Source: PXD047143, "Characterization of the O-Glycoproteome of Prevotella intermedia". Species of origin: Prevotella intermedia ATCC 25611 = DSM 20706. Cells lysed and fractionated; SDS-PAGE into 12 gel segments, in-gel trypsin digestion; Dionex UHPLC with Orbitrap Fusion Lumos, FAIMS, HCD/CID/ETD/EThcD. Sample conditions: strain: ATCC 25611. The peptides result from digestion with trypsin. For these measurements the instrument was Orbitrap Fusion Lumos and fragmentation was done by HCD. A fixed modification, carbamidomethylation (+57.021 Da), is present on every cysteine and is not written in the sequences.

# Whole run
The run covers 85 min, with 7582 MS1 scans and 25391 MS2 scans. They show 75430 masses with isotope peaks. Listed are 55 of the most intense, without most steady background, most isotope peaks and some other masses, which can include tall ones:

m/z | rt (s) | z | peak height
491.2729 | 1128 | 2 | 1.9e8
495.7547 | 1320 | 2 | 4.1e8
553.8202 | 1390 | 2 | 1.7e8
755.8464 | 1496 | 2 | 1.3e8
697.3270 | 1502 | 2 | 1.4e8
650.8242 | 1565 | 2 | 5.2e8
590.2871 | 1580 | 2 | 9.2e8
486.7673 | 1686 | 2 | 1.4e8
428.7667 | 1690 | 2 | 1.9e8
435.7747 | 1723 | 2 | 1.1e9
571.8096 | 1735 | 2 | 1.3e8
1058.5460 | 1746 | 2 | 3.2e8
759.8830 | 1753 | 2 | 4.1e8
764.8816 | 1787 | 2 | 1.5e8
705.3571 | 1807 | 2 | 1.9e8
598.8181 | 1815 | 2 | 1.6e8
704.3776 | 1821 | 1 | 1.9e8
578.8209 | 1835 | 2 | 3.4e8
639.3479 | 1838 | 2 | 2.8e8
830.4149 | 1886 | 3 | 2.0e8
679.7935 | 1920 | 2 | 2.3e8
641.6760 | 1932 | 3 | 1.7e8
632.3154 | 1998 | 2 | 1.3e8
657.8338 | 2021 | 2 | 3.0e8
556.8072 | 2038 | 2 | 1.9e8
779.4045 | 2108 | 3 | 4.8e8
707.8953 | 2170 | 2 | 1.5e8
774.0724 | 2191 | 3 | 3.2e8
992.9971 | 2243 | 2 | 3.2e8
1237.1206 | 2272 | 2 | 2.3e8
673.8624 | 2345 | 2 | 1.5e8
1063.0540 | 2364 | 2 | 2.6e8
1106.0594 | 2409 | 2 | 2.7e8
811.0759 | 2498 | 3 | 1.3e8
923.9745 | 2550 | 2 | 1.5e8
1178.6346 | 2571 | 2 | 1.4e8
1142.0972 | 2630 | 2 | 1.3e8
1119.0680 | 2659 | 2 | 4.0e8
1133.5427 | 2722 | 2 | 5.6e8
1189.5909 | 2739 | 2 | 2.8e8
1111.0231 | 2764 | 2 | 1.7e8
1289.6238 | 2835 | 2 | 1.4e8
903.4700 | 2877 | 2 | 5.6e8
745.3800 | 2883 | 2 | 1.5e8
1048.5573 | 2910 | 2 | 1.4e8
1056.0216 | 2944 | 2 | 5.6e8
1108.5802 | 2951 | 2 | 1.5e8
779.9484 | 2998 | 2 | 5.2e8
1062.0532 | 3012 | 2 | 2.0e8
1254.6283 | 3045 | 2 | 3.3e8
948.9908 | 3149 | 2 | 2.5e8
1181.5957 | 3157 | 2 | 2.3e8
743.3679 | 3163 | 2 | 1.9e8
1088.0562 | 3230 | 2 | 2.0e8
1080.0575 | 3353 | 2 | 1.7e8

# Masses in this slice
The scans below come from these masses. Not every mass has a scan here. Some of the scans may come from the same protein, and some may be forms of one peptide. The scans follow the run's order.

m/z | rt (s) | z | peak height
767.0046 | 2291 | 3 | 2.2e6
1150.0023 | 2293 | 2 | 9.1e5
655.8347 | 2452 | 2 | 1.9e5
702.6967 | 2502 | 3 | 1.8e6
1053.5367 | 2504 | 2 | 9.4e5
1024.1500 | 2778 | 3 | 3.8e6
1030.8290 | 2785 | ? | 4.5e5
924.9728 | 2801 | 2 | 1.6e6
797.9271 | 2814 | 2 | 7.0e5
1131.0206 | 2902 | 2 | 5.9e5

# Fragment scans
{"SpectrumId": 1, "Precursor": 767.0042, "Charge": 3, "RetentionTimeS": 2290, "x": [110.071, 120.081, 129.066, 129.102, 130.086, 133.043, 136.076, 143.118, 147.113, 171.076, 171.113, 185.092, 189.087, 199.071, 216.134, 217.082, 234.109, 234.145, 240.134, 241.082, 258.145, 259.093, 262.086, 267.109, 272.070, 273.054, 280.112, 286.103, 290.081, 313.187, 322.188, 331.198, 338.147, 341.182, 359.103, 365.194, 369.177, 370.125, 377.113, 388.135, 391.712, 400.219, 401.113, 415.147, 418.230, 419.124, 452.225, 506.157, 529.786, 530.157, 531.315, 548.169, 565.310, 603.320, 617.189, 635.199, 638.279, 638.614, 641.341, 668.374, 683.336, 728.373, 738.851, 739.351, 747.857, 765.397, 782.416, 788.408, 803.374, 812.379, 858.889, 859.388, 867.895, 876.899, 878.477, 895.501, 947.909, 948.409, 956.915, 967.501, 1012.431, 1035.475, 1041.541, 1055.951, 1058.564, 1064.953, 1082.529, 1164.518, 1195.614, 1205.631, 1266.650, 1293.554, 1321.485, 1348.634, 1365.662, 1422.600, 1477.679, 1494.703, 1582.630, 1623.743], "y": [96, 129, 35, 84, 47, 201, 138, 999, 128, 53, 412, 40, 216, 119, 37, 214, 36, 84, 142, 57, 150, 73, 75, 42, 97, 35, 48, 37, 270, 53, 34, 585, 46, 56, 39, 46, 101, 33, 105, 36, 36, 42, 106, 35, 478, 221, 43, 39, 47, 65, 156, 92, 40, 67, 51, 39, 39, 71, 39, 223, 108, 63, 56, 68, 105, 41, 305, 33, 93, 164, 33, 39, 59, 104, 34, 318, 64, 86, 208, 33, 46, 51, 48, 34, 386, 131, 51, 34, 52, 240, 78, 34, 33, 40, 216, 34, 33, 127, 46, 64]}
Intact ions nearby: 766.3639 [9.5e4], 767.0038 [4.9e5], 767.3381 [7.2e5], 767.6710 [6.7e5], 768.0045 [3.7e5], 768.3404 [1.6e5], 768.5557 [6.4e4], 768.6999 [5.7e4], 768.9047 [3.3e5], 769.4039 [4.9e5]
Ranked matches:
1. GLSECEEECFYLNHLSPSK | 99%
Labelled peaks: 110.07 = Imm-H, 120.08 = Imm-F, 129.10 = y1-18, 130.09 = y1-17, 133.04 = Imm-C(cam), 136.08 = Imm-Y, 143.12 = a2, 147.11 = y1, 171.11 = b2, 185.09 = internal SP, 189.09 = internal SE-28, 199.07 = internal SE-18, 216.13 = y2-18, 217.08 = internal SE, 234.15 = y2, 240.13 = b3-18, 241.08 = internal EE-18, 258.15 = b3, 259.09 = internal EE, 262.09 = internal EC-28, 272.07 = internal EC-18, 290.08 = internal EC, 313.19 = y3-18, 331.20 = y3, 359.10 = internal SEC-18, 365.19 = internal LNH, 369.18 = b4-18, 370.13 = internal EEE-18, 377.11 = internal SEC, 388.14 = internal EEE, 391.71 = y7^2, 400.22 = y4-18, 401.11 = internal ECE-18, 418.23 = y4, 419.12 = internal ECE, 452.23 = internal NHLS, 506.16 = internal SECE, 529.79 = y9^2, 531.32 = y5, 548.17 = internal ECEE, 603.32 = y10^2, 668.37 = y6, 683.34 = y11^2, 738.85 = y12-18^2, 739.35 = y12-18^2 M+1, 747.86 = y12^2, 765.40 = y7-17, 782.42 = y7, 803.37 = y13-18^2, 812.38 = y13^2, 867.90 = y14-18^2, 876.90 = y14^2, 878.48 = y8-17, 895.50 = y8, 947.91 = y15-18^2, 948.41 = y15-17^2, 956.92 = y15^2, 1012.43 = y16-18^2, 1041.54 = y9-17, 1055.95 = y17-18^2, 1058.56 = y9, 1064.95 = y17^2, 1205.63 = y10, 1348.63 = y11-17, 1365.66 = y11, 1477.68 = y12-17, 1494.70 = y12, 1623.74 = y13

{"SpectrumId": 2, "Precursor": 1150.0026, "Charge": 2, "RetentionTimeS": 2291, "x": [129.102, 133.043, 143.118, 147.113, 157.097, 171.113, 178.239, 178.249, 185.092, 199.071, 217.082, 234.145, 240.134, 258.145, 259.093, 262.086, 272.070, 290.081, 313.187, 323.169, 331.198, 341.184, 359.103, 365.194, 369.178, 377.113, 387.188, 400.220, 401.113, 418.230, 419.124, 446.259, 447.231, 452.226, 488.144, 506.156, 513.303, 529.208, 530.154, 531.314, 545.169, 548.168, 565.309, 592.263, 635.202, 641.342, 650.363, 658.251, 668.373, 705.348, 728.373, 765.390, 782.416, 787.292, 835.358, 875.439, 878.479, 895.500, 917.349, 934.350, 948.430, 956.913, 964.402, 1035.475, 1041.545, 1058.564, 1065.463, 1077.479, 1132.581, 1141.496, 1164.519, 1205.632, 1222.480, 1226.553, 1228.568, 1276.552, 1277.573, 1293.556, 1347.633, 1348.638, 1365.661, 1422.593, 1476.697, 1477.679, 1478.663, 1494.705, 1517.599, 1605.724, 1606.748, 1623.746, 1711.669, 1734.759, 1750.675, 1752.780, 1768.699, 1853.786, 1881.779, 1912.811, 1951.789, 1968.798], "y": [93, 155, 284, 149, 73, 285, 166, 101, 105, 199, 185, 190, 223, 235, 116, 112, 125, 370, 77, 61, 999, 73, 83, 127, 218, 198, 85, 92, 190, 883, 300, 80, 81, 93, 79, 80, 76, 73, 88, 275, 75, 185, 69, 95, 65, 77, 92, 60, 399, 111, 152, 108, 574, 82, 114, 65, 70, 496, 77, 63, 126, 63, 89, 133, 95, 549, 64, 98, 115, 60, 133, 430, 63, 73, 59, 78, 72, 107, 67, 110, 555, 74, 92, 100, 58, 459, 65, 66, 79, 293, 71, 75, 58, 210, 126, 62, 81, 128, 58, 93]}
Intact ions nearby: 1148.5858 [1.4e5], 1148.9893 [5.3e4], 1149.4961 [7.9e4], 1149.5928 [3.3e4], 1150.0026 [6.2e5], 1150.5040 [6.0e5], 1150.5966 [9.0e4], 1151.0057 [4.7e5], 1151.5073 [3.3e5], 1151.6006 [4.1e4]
The same neutral mass as scan 1, at another charge and at about the same time. Recurring here: that scan's y7, y8, y9, y10, y11, y12, y13 and y15^2.
Ranked matches:
1. GLSECEEECFYLNHLSPSK | 99%
Labelled peaks: 129.10 = y1-18, 133.04 = Imm-C(cam), 143.12 = a2, 147.11 = y1, 157.10 = internal SP-28, 171.11 = b2, 185.09 = internal SP, 199.07 = internal SE-18, 217.08 = internal SE, 234.15 = y2, 240.13 = b3-18, 258.15 = b3, 259.09 = internal EE, 262.09 = internal EC-28, 272.07 = internal EC-18, 290.08 = internal EC, 313.19 = y3-18, 331.20 = y3, 359.10 = internal SEC-18, 365.19 = internal LNH, 369.18 = b4-18, 377.11 = internal SEC, 387.19 = b4, 400.22 = y4-18, 401.11 = internal ECE-18, 418.23 = y4, 419.12 = internal ECE, 452.23 = internal NHLS, 506.16 = internal SECE, 513.30 = y5-18, 529.21 = b5-18, 531.31 = y5, 548.17 = internal ECEE, 650.36 = y6-18, 658.25 = b6-18, 668.37 = y6, 765.39 = y7-17, 782.42 = y7, 787.29 = b7-18, 878.48 = y8-17, 895.50 = y8, 934.35 = b8, 956.91 = y15^2, 1041.55 = y9-17, 1058.56 = y9, 1141.50 = precursor-17^2, 1205.63 = y10, 1348.64 = y11-17, 1365.66 = y11, 1476.70 = y12-18, 1477.68 = y12-17, 1494.71 = y12, 1517.60 = b12, 1605.72 = y13-18, 1623.75 = y13, 1750.68 = b14-18, 1752.78 = y14, 1768.70 = b14, 1853.79 = a15, 1881.78 = b15, 1912.81 = y15, 1951.79 = b16-17, 1968.80 = b16

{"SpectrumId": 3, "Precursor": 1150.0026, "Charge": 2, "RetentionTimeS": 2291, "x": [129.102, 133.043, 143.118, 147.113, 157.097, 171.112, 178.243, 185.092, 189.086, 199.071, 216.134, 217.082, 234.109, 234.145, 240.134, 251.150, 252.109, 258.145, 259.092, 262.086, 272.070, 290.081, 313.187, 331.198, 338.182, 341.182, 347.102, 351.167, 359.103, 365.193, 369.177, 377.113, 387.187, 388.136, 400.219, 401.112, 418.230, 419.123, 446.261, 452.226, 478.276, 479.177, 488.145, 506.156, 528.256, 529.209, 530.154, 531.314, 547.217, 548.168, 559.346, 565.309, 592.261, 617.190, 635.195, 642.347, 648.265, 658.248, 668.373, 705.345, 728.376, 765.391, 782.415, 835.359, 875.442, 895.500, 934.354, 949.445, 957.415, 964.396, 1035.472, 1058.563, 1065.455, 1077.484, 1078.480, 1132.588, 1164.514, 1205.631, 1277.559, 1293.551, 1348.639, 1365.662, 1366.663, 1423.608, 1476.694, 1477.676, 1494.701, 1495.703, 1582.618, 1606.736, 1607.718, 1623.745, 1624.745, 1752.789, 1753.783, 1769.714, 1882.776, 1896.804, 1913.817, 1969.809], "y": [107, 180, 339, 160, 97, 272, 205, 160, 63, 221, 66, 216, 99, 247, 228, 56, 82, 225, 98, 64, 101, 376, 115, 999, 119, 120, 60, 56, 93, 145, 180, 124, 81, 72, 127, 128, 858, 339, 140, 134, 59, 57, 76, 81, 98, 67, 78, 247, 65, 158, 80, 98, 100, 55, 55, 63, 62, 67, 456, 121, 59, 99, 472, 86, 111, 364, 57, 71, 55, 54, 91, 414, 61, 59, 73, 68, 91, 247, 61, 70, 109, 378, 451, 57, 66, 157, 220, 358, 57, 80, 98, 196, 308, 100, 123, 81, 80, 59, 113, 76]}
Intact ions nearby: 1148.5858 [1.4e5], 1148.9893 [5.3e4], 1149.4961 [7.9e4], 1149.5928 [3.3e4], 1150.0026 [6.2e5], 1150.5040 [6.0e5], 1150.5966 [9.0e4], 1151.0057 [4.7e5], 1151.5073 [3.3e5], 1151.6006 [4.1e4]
The same precursor as scan 2 and at about the same time. Shared peaks include scan 2's y7, y8, y9, y10, y11, y12, y13 and y14.
Ranked matches:
1. GLSECEEECFYLNHLSPSK | 99%
Labelled peaks: 129.10 = y1-18, 133.04 = Imm-C(cam), 143.12 = a2, 147.11 = y1, 157.10 = internal SP-28, 171.11 = b2, 185.09 = internal SP, 189.09 = internal SE-28, 199.07 = internal SE-18, 216.13 = y2-18, 217.08 = internal SE, 234.15 = y2, 240.13 = b3-18, 251.15 = internal HL, 252.11 = internal NH, 258.15 = b3, 259.09 = internal EE, 262.09 = internal EC-28, 272.07 = internal EC-18, 290.08 = internal EC, 313.19 = y3-18, 331.20 = y3, 338.18 = internal HLS, 359.10 = internal SEC-18, 365.19 = internal LNH, 369.18 = b4-18, 377.11 = internal SEC, 387.19 = b4, 388.14 = internal EEE, 400.22 = y4-18, 401.11 = internal ECE-18, 418.23 = y4, 419.12 = internal ECE, 452.23 = internal NHLS, 478.28 = internal LNHL, 506.16 = internal SECE, 528.26 = internal YLNH, 529.21 = b5-18, 531.31 = y5, 547.22 = b5, 548.17 = internal ECEE, 658.25 = b6-18, 668.37 = y6, 765.39 = y7-17, 782.42 = y7, 895.50 = y8, 934.35 = b8, 1058.56 = y9, 1205.63 = y10, 1348.64 = y11-17, 1365.66 = y11, 1366.66 = y11 M+1, 1476.69 = y12-18, 1477.68 = y12-17, 1494.70 = y12, 1495.70 = y12 M+1, 1623.75 = y13, 1624.75 = y13 M+1, 1752.79 = y14, 1753.78 = y14 M+1

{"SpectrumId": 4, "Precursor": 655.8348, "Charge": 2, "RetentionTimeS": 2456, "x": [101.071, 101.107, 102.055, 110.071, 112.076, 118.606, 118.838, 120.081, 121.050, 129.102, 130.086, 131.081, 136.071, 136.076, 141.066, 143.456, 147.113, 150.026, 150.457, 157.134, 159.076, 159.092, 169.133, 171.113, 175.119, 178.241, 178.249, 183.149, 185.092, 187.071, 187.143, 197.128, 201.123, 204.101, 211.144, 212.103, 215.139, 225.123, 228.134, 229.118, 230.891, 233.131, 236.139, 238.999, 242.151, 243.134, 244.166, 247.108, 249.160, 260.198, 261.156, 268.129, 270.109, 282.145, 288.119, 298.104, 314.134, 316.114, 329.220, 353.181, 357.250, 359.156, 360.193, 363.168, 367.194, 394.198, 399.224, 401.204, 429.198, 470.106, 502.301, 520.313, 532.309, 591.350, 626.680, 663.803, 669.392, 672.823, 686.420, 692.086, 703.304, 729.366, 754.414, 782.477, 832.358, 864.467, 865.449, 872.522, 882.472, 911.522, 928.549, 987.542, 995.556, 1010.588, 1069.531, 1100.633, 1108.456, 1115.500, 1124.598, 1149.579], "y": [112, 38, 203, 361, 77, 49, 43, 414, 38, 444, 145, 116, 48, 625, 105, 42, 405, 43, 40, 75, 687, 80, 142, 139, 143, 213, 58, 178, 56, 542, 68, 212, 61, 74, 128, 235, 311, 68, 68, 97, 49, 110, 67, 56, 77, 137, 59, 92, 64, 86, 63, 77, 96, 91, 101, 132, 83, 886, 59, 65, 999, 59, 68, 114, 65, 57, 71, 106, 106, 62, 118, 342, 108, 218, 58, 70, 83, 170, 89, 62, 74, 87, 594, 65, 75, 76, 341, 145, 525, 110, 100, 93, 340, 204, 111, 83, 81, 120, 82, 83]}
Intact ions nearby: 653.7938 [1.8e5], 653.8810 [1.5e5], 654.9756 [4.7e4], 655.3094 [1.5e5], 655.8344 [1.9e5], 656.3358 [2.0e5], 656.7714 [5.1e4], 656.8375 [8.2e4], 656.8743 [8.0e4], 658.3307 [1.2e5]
Ranked matches:
1. N[Deamidated]AEIQYAYPIK | 98%
Labelled peaks: 101.07 = Imm-Q, 101.11 = Imm-K, 102.06 = Imm-E, 129.10 = y1-18, 130.09 = y1-17, 136.08 = Imm-Y, 147.11 = y1, 159.08 = a2, 183.15 = internal PI-28, 187.07 = b2, 211.14 = internal PI, 215.14 = internal EI-28, 225.12 = internal EI-18, 242.15 = internal IQ, 243.13 = internal EI, 260.20 = y2, 288.12 = a3, 298.10 = b3-18, 316.11 = b3, 357.25 = y3, 363.17 = internal QYA, 401.20 = a4, 429.20 = b4, 502.30 = y4-18, 520.31 = y4, 591.35 = y5, 754.41 = y6, 865.45 = y7-17, 882.47 = y7, 995.56 = y8, 1124.60 = y9

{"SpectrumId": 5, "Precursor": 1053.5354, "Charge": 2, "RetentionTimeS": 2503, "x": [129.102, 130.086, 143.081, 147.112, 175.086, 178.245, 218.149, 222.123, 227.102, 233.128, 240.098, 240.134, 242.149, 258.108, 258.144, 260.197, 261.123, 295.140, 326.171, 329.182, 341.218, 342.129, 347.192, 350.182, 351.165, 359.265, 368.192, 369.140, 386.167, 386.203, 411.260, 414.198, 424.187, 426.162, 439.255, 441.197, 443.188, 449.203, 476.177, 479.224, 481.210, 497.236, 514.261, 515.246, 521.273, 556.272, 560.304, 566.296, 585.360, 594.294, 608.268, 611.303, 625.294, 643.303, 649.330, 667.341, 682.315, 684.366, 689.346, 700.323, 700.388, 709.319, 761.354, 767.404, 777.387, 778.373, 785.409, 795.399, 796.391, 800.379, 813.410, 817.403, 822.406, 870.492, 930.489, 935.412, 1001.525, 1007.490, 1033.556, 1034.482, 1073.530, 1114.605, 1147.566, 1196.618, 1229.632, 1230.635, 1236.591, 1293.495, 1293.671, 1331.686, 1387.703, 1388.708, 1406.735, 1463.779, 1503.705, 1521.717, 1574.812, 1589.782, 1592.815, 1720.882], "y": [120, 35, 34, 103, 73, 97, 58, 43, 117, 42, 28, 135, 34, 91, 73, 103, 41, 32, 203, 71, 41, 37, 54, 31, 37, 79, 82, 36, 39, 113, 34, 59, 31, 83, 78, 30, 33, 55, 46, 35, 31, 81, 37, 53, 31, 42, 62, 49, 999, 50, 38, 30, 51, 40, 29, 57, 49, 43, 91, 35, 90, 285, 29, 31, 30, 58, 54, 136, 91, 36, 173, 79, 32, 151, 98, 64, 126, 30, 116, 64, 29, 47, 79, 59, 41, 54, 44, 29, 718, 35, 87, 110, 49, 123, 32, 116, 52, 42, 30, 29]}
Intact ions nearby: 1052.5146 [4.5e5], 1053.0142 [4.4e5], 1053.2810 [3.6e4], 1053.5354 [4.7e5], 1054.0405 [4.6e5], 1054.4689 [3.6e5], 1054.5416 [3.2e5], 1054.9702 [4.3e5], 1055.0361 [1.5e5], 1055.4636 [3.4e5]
Ranked matches:
1. EKQEQGLPYYGLDPEVLK | 90%
Labelled peaks: 129.10 = y1-18, 130.09 = y1-17, 147.11 = y1, 227.10 = internal PE, 233.13 = internal PY-28, 240.10 = internal QE-18, 240.13 = b2-18, 258.11 = internal QE, 258.14 = b2, 260.20 = y2, 261.12 = internal PY, 326.17 = internal LDP, 342.13 = internal DPE, 359.27 = y3, 368.19 = b3-18, 386.17 = internal QEQ, 386.20 = b3, 424.19 = internal PYY, 439.26 = internal PEVL, 441.20 = internal DPEV, 443.19 = internal QEQG, 449.20 = internal YGLD, 481.21 = internal PYYG, 497.24 = b4-18, 514.26 = internal KQEQ, 515.25 = b4, 585.36 = y5, 594.29 = internal PYYGL, 625.29 = b5-18, 643.30 = b5, 682.32 = b6-18, 700.32 = b6, 700.39 = y6, 709.32 = internal PYYGLD, 785.41 = a7, 795.40 = b7-18, 813.41 = b7, 870.49 = y8, 1033.56 = y9, 1073.53 = b9, 1196.62 = y10, 1236.59 = b10, 1293.67 = y11, 1463.78 = y13, 1503.71 = b13-18, 1521.72 = b13, 1574.81 = y14-17, 1720.88 = y15

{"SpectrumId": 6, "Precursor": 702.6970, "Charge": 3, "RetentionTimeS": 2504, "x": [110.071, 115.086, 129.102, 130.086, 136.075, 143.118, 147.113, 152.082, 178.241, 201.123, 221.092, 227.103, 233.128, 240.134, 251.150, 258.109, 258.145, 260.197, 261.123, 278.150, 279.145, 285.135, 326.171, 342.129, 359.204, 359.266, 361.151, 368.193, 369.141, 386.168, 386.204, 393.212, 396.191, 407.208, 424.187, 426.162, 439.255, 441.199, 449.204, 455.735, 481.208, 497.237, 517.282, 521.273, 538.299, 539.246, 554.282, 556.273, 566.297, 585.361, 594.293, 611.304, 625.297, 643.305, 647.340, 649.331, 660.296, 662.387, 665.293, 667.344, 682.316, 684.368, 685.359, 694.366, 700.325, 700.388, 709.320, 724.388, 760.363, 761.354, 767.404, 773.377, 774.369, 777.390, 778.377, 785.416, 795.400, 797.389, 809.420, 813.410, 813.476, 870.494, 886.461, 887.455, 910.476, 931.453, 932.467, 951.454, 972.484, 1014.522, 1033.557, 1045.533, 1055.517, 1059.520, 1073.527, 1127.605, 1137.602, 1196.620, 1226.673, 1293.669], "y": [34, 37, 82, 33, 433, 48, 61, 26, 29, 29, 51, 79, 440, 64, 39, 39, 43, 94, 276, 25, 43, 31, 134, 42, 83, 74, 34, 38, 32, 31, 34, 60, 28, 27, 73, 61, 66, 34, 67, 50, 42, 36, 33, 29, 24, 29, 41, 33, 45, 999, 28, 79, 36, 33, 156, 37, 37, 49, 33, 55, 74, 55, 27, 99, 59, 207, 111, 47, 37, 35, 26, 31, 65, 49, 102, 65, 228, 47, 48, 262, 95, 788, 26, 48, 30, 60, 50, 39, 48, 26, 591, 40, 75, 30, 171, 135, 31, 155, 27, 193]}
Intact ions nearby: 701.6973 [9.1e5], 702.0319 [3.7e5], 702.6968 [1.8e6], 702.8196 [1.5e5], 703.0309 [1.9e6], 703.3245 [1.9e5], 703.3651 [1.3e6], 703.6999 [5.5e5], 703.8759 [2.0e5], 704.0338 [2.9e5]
Same neutral mass as scan 5, in a different charge state and at about the same time. Recurring here: that scan's y2, y3, y5, y6, y8, y9, y10 and y11.
Ranked matches:
1. EKQEQGLPYYGLDPEVLK | 99%
Labelled peaks: 129.10 = y1-18, 130.09 = y1-17, 136.08 = Imm-Y, 147.11 = y1, 221.09 = internal YG, 227.10 = internal PE, 233.13 = internal PY-28, 240.13 = b2-18, 258.11 = internal QE, 258.15 = b2, 260.20 = y2, 261.12 = internal PY, 326.17 = internal LDP, 342.13 = internal DPE, 359.27 = y3, 368.19 = b3-18, 386.17 = internal QEQ, 386.20 = b3, 407.21 = b7^2, 424.19 = internal PYY, 439.26 = internal PEVL, 441.20 = internal DPEV, 449.20 = internal YGLD, 455.74 = b8^2, 481.21 = internal PYYG, 497.24 = b4-18, 517.28 = y9^2, 585.36 = y5, 594.29 = internal PYYGL, 625.30 = b5-18, 643.31 = b5, 647.34 = y11^2, 682.32 = b6-18, 700.33 = b6, 700.39 = y6, 709.32 = internal PYYGLD, 785.42 = a7, 795.40 = b7-18, 813.41 = b7, 813.48 = y7, 870.49 = y8, 1033.56 = y9, 1045.53 = a9, 1055.52 = b9-18, 1073.53 = b9, 1196.62 = y10, 1293.67 = y11

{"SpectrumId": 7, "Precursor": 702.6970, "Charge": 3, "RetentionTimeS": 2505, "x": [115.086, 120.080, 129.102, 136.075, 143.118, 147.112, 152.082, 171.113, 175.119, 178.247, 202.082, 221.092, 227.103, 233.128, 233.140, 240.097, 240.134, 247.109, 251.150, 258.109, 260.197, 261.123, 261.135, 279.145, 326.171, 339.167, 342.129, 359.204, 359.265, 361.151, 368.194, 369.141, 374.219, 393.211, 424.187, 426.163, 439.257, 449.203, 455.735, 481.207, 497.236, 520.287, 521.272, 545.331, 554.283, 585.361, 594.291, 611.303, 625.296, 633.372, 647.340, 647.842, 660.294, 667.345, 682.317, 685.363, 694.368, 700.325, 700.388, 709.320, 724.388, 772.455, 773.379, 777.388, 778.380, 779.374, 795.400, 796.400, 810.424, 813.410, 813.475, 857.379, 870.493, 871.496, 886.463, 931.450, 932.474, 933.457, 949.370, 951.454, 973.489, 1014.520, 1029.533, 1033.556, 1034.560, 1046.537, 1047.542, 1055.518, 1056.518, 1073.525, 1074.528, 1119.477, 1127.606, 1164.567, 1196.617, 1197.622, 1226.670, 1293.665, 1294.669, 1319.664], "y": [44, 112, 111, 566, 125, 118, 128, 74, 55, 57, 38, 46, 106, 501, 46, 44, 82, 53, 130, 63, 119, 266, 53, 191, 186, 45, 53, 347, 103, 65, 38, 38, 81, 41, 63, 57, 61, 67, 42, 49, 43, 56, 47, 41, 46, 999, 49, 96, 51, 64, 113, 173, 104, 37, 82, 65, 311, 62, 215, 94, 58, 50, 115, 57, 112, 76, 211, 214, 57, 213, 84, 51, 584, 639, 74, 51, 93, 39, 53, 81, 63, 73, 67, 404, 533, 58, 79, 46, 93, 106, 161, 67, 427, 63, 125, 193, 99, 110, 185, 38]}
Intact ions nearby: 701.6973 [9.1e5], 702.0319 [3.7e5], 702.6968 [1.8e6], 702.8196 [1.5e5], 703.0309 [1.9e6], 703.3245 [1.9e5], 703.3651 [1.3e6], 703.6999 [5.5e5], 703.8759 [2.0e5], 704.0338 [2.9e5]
Same precursor as scan 6 and at about the same time. Recurring here: scan 6's y5, y6, y7, y8, y9, y10, y11 and y11^2.
Ranked matches:
1. EKQEQGLPYYGLDPEVLK | 99%
Labelled peaks: 129.10 = y1-18, 136.08 = Imm-Y, 147.11 = y1, 240.13 = b2-18, 260.20 = y2, 326.17 = internal LDP, 342.13 = internal DPE, 359.27 = y3, 368.19 = b3-18, 424.19 = internal PYY, 439.26 = internal PEVL, 449.20 = internal YGLD, 455.74 = b8^2, 481.21 = internal PYYG, 497.24 = b4-18, 585.36 = y5, 594.29 = internal PYYGL, 625.30 = b5-18, 647.34 = y11^2, 647.84 = y11^2 M+1, 682.32 = b6-18, 700.33 = b6, 700.39 = y6, 709.32 = internal PYYGLD, 795.40 = b7-18, 796.40 = b7-18 M+1, 813.41 = b7, 813.48 = y7, 870.49 = y8, 871.50 = y8 M+1, 1033.56 = y9, 1055.52 = b9-18, 1073.53 = b9, 1196.62 = y10, 1293.67 = y11

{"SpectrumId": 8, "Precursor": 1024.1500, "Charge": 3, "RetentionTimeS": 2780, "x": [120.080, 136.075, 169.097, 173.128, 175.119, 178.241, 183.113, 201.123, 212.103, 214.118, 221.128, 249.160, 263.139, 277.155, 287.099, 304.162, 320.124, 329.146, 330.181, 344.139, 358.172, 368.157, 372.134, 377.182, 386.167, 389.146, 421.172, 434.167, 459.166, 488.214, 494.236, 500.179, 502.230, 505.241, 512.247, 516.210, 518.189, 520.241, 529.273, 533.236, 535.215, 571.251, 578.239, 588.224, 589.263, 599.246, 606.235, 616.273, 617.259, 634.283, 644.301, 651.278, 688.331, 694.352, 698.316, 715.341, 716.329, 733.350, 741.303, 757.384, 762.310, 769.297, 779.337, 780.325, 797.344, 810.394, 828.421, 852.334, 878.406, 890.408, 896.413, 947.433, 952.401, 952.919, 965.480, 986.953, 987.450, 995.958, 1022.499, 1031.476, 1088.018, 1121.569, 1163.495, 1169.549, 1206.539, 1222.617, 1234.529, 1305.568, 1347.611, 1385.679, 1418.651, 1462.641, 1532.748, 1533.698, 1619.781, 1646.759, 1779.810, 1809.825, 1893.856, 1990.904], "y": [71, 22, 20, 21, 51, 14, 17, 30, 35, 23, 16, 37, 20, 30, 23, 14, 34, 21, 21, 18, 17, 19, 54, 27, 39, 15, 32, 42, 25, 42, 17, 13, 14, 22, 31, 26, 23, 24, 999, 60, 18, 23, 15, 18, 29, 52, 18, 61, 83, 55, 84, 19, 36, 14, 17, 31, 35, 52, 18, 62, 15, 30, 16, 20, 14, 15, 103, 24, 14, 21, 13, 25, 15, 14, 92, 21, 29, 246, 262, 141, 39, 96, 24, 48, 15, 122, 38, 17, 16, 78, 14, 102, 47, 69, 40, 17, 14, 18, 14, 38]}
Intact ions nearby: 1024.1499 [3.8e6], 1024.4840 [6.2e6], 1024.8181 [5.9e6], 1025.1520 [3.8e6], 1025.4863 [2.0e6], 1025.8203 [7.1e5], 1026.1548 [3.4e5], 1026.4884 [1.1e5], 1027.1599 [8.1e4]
Ranked matches:
1. VTFGDNVYIAPNCSFYTVGHAIDPQER | 99%
Labelled peaks: 120.08 = Imm-F, 136.08 = Imm-Y, 169.10 = internal AP, 173.13 = a2, 175.12 = y1, 183.11 = b2-18, 201.12 = b2, 212.10 = internal PN, 214.12 = internal NV, 249.16 = internal YI-28, 263.14 = internal VY, 277.16 = internal YI, 287.10 = internal GDN, 304.16 = y2, 320.12 = internal FGD, 329.15 = internal DNV, 330.18 = b3-18, 372.13 = internal PNC, 377.18 = internal NVY, 386.17 = internal GDNV, 421.17 = internal TFGD, 434.17 = internal FGDN, 459.17 = internal PNCS, 502.23 = b5-18, 512.25 = y4-17, 520.24 = b5, 529.27 = y4, 606.24 = internal PNCSF, 616.27 = b6-18, 617.26 = b6-17, 634.28 = b6, 644.30 = y5, 715.34 = b7-18, 716.33 = b7-17, 733.35 = b7, 757.38 = y6, 769.30 = internal PNCSFY, 810.39 = y14^2, 828.42 = y7, 878.41 = b8-18, 890.41 = y15^2, 896.41 = b8, 947.43 = y16^2, 965.48 = y8, 986.95 = y17-18^2, 987.45 = y17-17^2, 995.96 = y17^2, 1022.50 = y9, 1031.48 = y18^2, 1088.02 = y19^2, 1121.57 = y10, 1169.55 = y20^2, 1222.62 = y11, 1385.68 = y12, 1532.75 = y13, 1619.78 = y14, 1779.81 = y15, 1893.86 = y16, 1990.90 = y17

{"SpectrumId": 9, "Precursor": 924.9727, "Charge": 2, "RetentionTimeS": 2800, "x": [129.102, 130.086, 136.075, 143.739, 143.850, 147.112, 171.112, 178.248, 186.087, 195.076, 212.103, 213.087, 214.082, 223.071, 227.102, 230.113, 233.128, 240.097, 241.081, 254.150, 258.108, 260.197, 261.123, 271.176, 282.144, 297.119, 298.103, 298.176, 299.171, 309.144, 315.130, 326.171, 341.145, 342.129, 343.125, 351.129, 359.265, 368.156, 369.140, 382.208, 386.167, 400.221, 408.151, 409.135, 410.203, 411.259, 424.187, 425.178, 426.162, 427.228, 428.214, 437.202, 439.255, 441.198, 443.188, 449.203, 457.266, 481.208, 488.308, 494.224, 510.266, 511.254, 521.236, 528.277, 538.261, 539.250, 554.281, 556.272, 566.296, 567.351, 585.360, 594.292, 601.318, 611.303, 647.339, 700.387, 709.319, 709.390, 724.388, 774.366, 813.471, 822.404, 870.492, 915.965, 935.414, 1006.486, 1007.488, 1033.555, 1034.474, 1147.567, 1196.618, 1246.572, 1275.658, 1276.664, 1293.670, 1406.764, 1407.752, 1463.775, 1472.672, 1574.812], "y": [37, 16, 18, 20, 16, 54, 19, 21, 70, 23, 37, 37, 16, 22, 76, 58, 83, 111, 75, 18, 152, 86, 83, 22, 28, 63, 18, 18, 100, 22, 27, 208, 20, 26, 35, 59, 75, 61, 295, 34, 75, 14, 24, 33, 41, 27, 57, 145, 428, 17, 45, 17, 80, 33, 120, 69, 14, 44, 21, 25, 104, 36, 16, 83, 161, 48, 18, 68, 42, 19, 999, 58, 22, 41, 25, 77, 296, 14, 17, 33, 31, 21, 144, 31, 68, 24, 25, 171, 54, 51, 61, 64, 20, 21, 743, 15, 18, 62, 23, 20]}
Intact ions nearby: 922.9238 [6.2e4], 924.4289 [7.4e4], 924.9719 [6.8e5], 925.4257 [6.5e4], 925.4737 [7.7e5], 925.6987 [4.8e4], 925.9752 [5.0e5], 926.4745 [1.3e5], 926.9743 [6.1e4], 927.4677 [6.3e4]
Relative to scan 5, this peptide measures about 257.13 Da lighter. Recurring here: that scan's y3, y5, y6, y8, y9, y10, y11 and y13. Moved by the same mass: that scan's b6 to 443.19 (b4 here), b7 to 556.27 (b5 here).
Ranked matches:
1. QEQGLPYYGLDPEVLK | 99%
Labelled peaks: 129.10 = y1-18, 130.09 = y1-17, 136.08 = Imm-Y, 147.11 = y1, 171.11 = internal GL, 186.09 = internal QG, 213.09 = internal DP, 227.10 = internal PE, 230.11 = a2, 233.13 = internal PY-28, 240.10 = b2-18, 241.08 = b2-17, 258.11 = b2, 260.20 = y2, 261.12 = internal PY, 297.12 = internal EQG-18, 299.17 = internal QGL, 315.13 = internal EQG, 326.17 = internal LDP, 342.13 = internal DPE, 359.27 = y3, 368.16 = b3-18, 369.14 = b3-17, 386.17 = b3, 424.19 = internal PYY, 425.18 = b4-18, 426.16 = b4-17, 428.21 = internal EQGL, 439.26 = internal PEVL, 441.20 = internal DPEV, 443.19 = b4, 449.20 = internal YGLD, 481.21 = internal PYYG, 488.31 = y4, 528.28 = a5, 538.26 = b5-18, 539.25 = b5-17, 556.27 = b5, 567.35 = y5-18, 585.36 = y5, 594.29 = internal PYYGL, 647.34 = y11^2, 700.39 = y6, 709.32 = internal PYYGLD, 813.47 = y7, 870.49 = y8, 915.97 = precursor-18^2, 1033.56 = y9, 1196.62 = y10, 1246.57 = b11-18, 1275.66 = y11-18, 1276.66 = y11-18 M+1, 1293.67 = y11, 1406.76 = y12, 1463.78 = y13, 1472.67 = b13-18, 1574.81 = y14-17

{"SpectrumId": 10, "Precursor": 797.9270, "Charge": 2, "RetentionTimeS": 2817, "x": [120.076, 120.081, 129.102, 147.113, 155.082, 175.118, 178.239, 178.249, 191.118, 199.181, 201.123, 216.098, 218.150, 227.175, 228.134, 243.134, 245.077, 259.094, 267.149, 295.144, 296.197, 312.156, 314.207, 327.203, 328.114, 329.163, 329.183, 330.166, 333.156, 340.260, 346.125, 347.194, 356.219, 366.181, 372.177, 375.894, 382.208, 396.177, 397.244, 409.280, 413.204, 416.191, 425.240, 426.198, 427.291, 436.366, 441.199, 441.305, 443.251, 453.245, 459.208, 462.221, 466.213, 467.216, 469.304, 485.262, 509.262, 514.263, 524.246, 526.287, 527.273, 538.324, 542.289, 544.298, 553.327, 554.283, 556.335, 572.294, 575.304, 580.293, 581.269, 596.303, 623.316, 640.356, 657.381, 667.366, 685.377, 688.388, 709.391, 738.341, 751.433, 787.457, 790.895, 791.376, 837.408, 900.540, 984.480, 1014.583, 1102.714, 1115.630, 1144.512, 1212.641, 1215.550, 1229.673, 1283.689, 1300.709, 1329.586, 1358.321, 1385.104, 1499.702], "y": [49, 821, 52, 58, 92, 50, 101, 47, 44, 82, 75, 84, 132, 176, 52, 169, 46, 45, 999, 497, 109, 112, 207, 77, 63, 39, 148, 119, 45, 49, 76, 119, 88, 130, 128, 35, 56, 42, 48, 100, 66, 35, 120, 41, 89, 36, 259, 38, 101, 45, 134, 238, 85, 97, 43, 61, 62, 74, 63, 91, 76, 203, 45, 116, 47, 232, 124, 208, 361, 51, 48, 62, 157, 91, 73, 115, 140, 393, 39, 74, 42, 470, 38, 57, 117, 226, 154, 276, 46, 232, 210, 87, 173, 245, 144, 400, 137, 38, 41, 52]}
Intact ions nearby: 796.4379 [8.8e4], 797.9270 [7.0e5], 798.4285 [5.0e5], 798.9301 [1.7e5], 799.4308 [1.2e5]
Ranked matches:
1. FFANTNLVILDEAK | 99%
Labelled peaks: 120.08 = Imm-F, 129.10 = y1-18, 147.11 = y1, 199.18 = internal IL-28, 201.12 = y2-17, 216.10 = internal NT, 218.15 = y2, 227.18 = internal IL, 228.13 = internal NL, 245.08 = internal DE, 267.15 = a2, 295.14 = b2, 327.20 = internal NLV, 329.18 = y3-18, 330.17 = y3-17, 333.16 = internal FAN, 347.19 = y3, 366.18 = b3, 462.22 = y4, 575.30 = y5, 581.27 = b5, 688.39 = y6, 787.46 = y7, 791.38 = b7-17, 900.54 = y8, 1014.58 = y9, 1115.63 = y10, 1212.64 = y11-17, 1229.67 = y11, 1283.69 = y12-17, 1300.71 = y12

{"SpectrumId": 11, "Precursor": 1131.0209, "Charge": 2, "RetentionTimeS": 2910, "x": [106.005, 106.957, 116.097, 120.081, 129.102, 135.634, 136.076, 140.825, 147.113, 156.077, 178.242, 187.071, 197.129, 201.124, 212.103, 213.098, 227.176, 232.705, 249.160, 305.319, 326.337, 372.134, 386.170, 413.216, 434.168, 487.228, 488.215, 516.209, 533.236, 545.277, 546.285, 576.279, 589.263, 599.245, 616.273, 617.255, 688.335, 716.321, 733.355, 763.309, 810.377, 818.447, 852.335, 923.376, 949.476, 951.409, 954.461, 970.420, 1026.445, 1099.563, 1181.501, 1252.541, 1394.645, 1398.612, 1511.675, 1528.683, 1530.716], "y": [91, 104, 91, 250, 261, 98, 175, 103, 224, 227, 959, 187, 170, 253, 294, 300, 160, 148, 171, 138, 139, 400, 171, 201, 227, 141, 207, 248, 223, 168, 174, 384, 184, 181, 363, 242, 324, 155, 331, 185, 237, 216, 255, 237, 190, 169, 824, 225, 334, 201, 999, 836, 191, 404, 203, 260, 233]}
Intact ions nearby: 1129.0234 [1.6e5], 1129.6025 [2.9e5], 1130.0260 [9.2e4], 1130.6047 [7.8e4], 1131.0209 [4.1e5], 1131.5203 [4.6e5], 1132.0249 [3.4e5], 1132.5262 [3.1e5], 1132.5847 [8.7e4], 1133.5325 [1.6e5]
Relative to scan 8, the neutral mass is about 809.40 Da lighter. Shared peaks include that scan's b2 and b7. Shifted by that mass: that scan's y8 to 156.08 (y1 here), y9 to 213.10 (y2 here), y11 to 413.22 (y4 here), y12 to 576.28 (y5 here), y14 to 810.38 (y7 here).
Ranked matches:
1. VTFGDNVYIAPNCSFYTVGH | 99%
Labelled peaks: 120.08 = Imm-F, 136.08 = Imm-Y, 156.08 = y1, 201.12 = b2, 213.10 = y2, 372.13 = internal PNC, 386.17 = internal GDNV, 413.22 = y4, 434.17 = internal FGDN, 576.28 = y5, 616.27 = b6-18, 617.26 = b6-17, 716.32 = b7-17, 733.36 = b7, 810.38 = y7, 970.42 = y8, 1181.50 = y10, 1252.54 = y11, 1511.68 = y13-17, 1528.68 = y13

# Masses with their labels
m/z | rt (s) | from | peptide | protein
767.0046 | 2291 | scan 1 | GLSECEEECFYLNHLSPSK | Acetyltransferase (A0A2G8I0R0)
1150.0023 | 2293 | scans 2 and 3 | GLSECEEECFYLNHLSPSK | Acetyltransferase (A0A2G8I0R0)
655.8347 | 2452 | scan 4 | N[Deamidated]AEIQYAYPIK | Acetyltransferase (A0A2G8I0R0)
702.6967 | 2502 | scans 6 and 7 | EKQEQGLPYYGLDPEVLK | Acetyltransferase (A0A2G8I0R0)
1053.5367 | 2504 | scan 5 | EKQEQGLPYYGLDPEVLK | Acetyltransferase (A0A2G8I0R0)
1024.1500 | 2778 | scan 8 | VTFGDNVYIAPNCSFYTVGHAIDPQER | Acetyltransferase (A0A2G8I0R0)
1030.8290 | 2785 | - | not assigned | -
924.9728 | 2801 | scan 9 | QEQGLPYYGLDPEVLK | Acetyltransferase (A0A2G8I0R0)
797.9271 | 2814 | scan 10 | FFANTNLVILDEAK | Acetyltransferase (A0A2G8I0R0)
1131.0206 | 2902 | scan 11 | VTFGDNVYIAPNCSFYTVGH | Acetyltransferase (A0A2G8I0R0)

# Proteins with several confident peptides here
- Scans 1, 2, 3, 4, 5, 6, 7, 8, 9, 10 and 11: 7 peptides of Acetyltransferase (CTI16_08730, A0A2G8I0R0). These scans cover residues 5-41 and 80-131 of its 186 residues.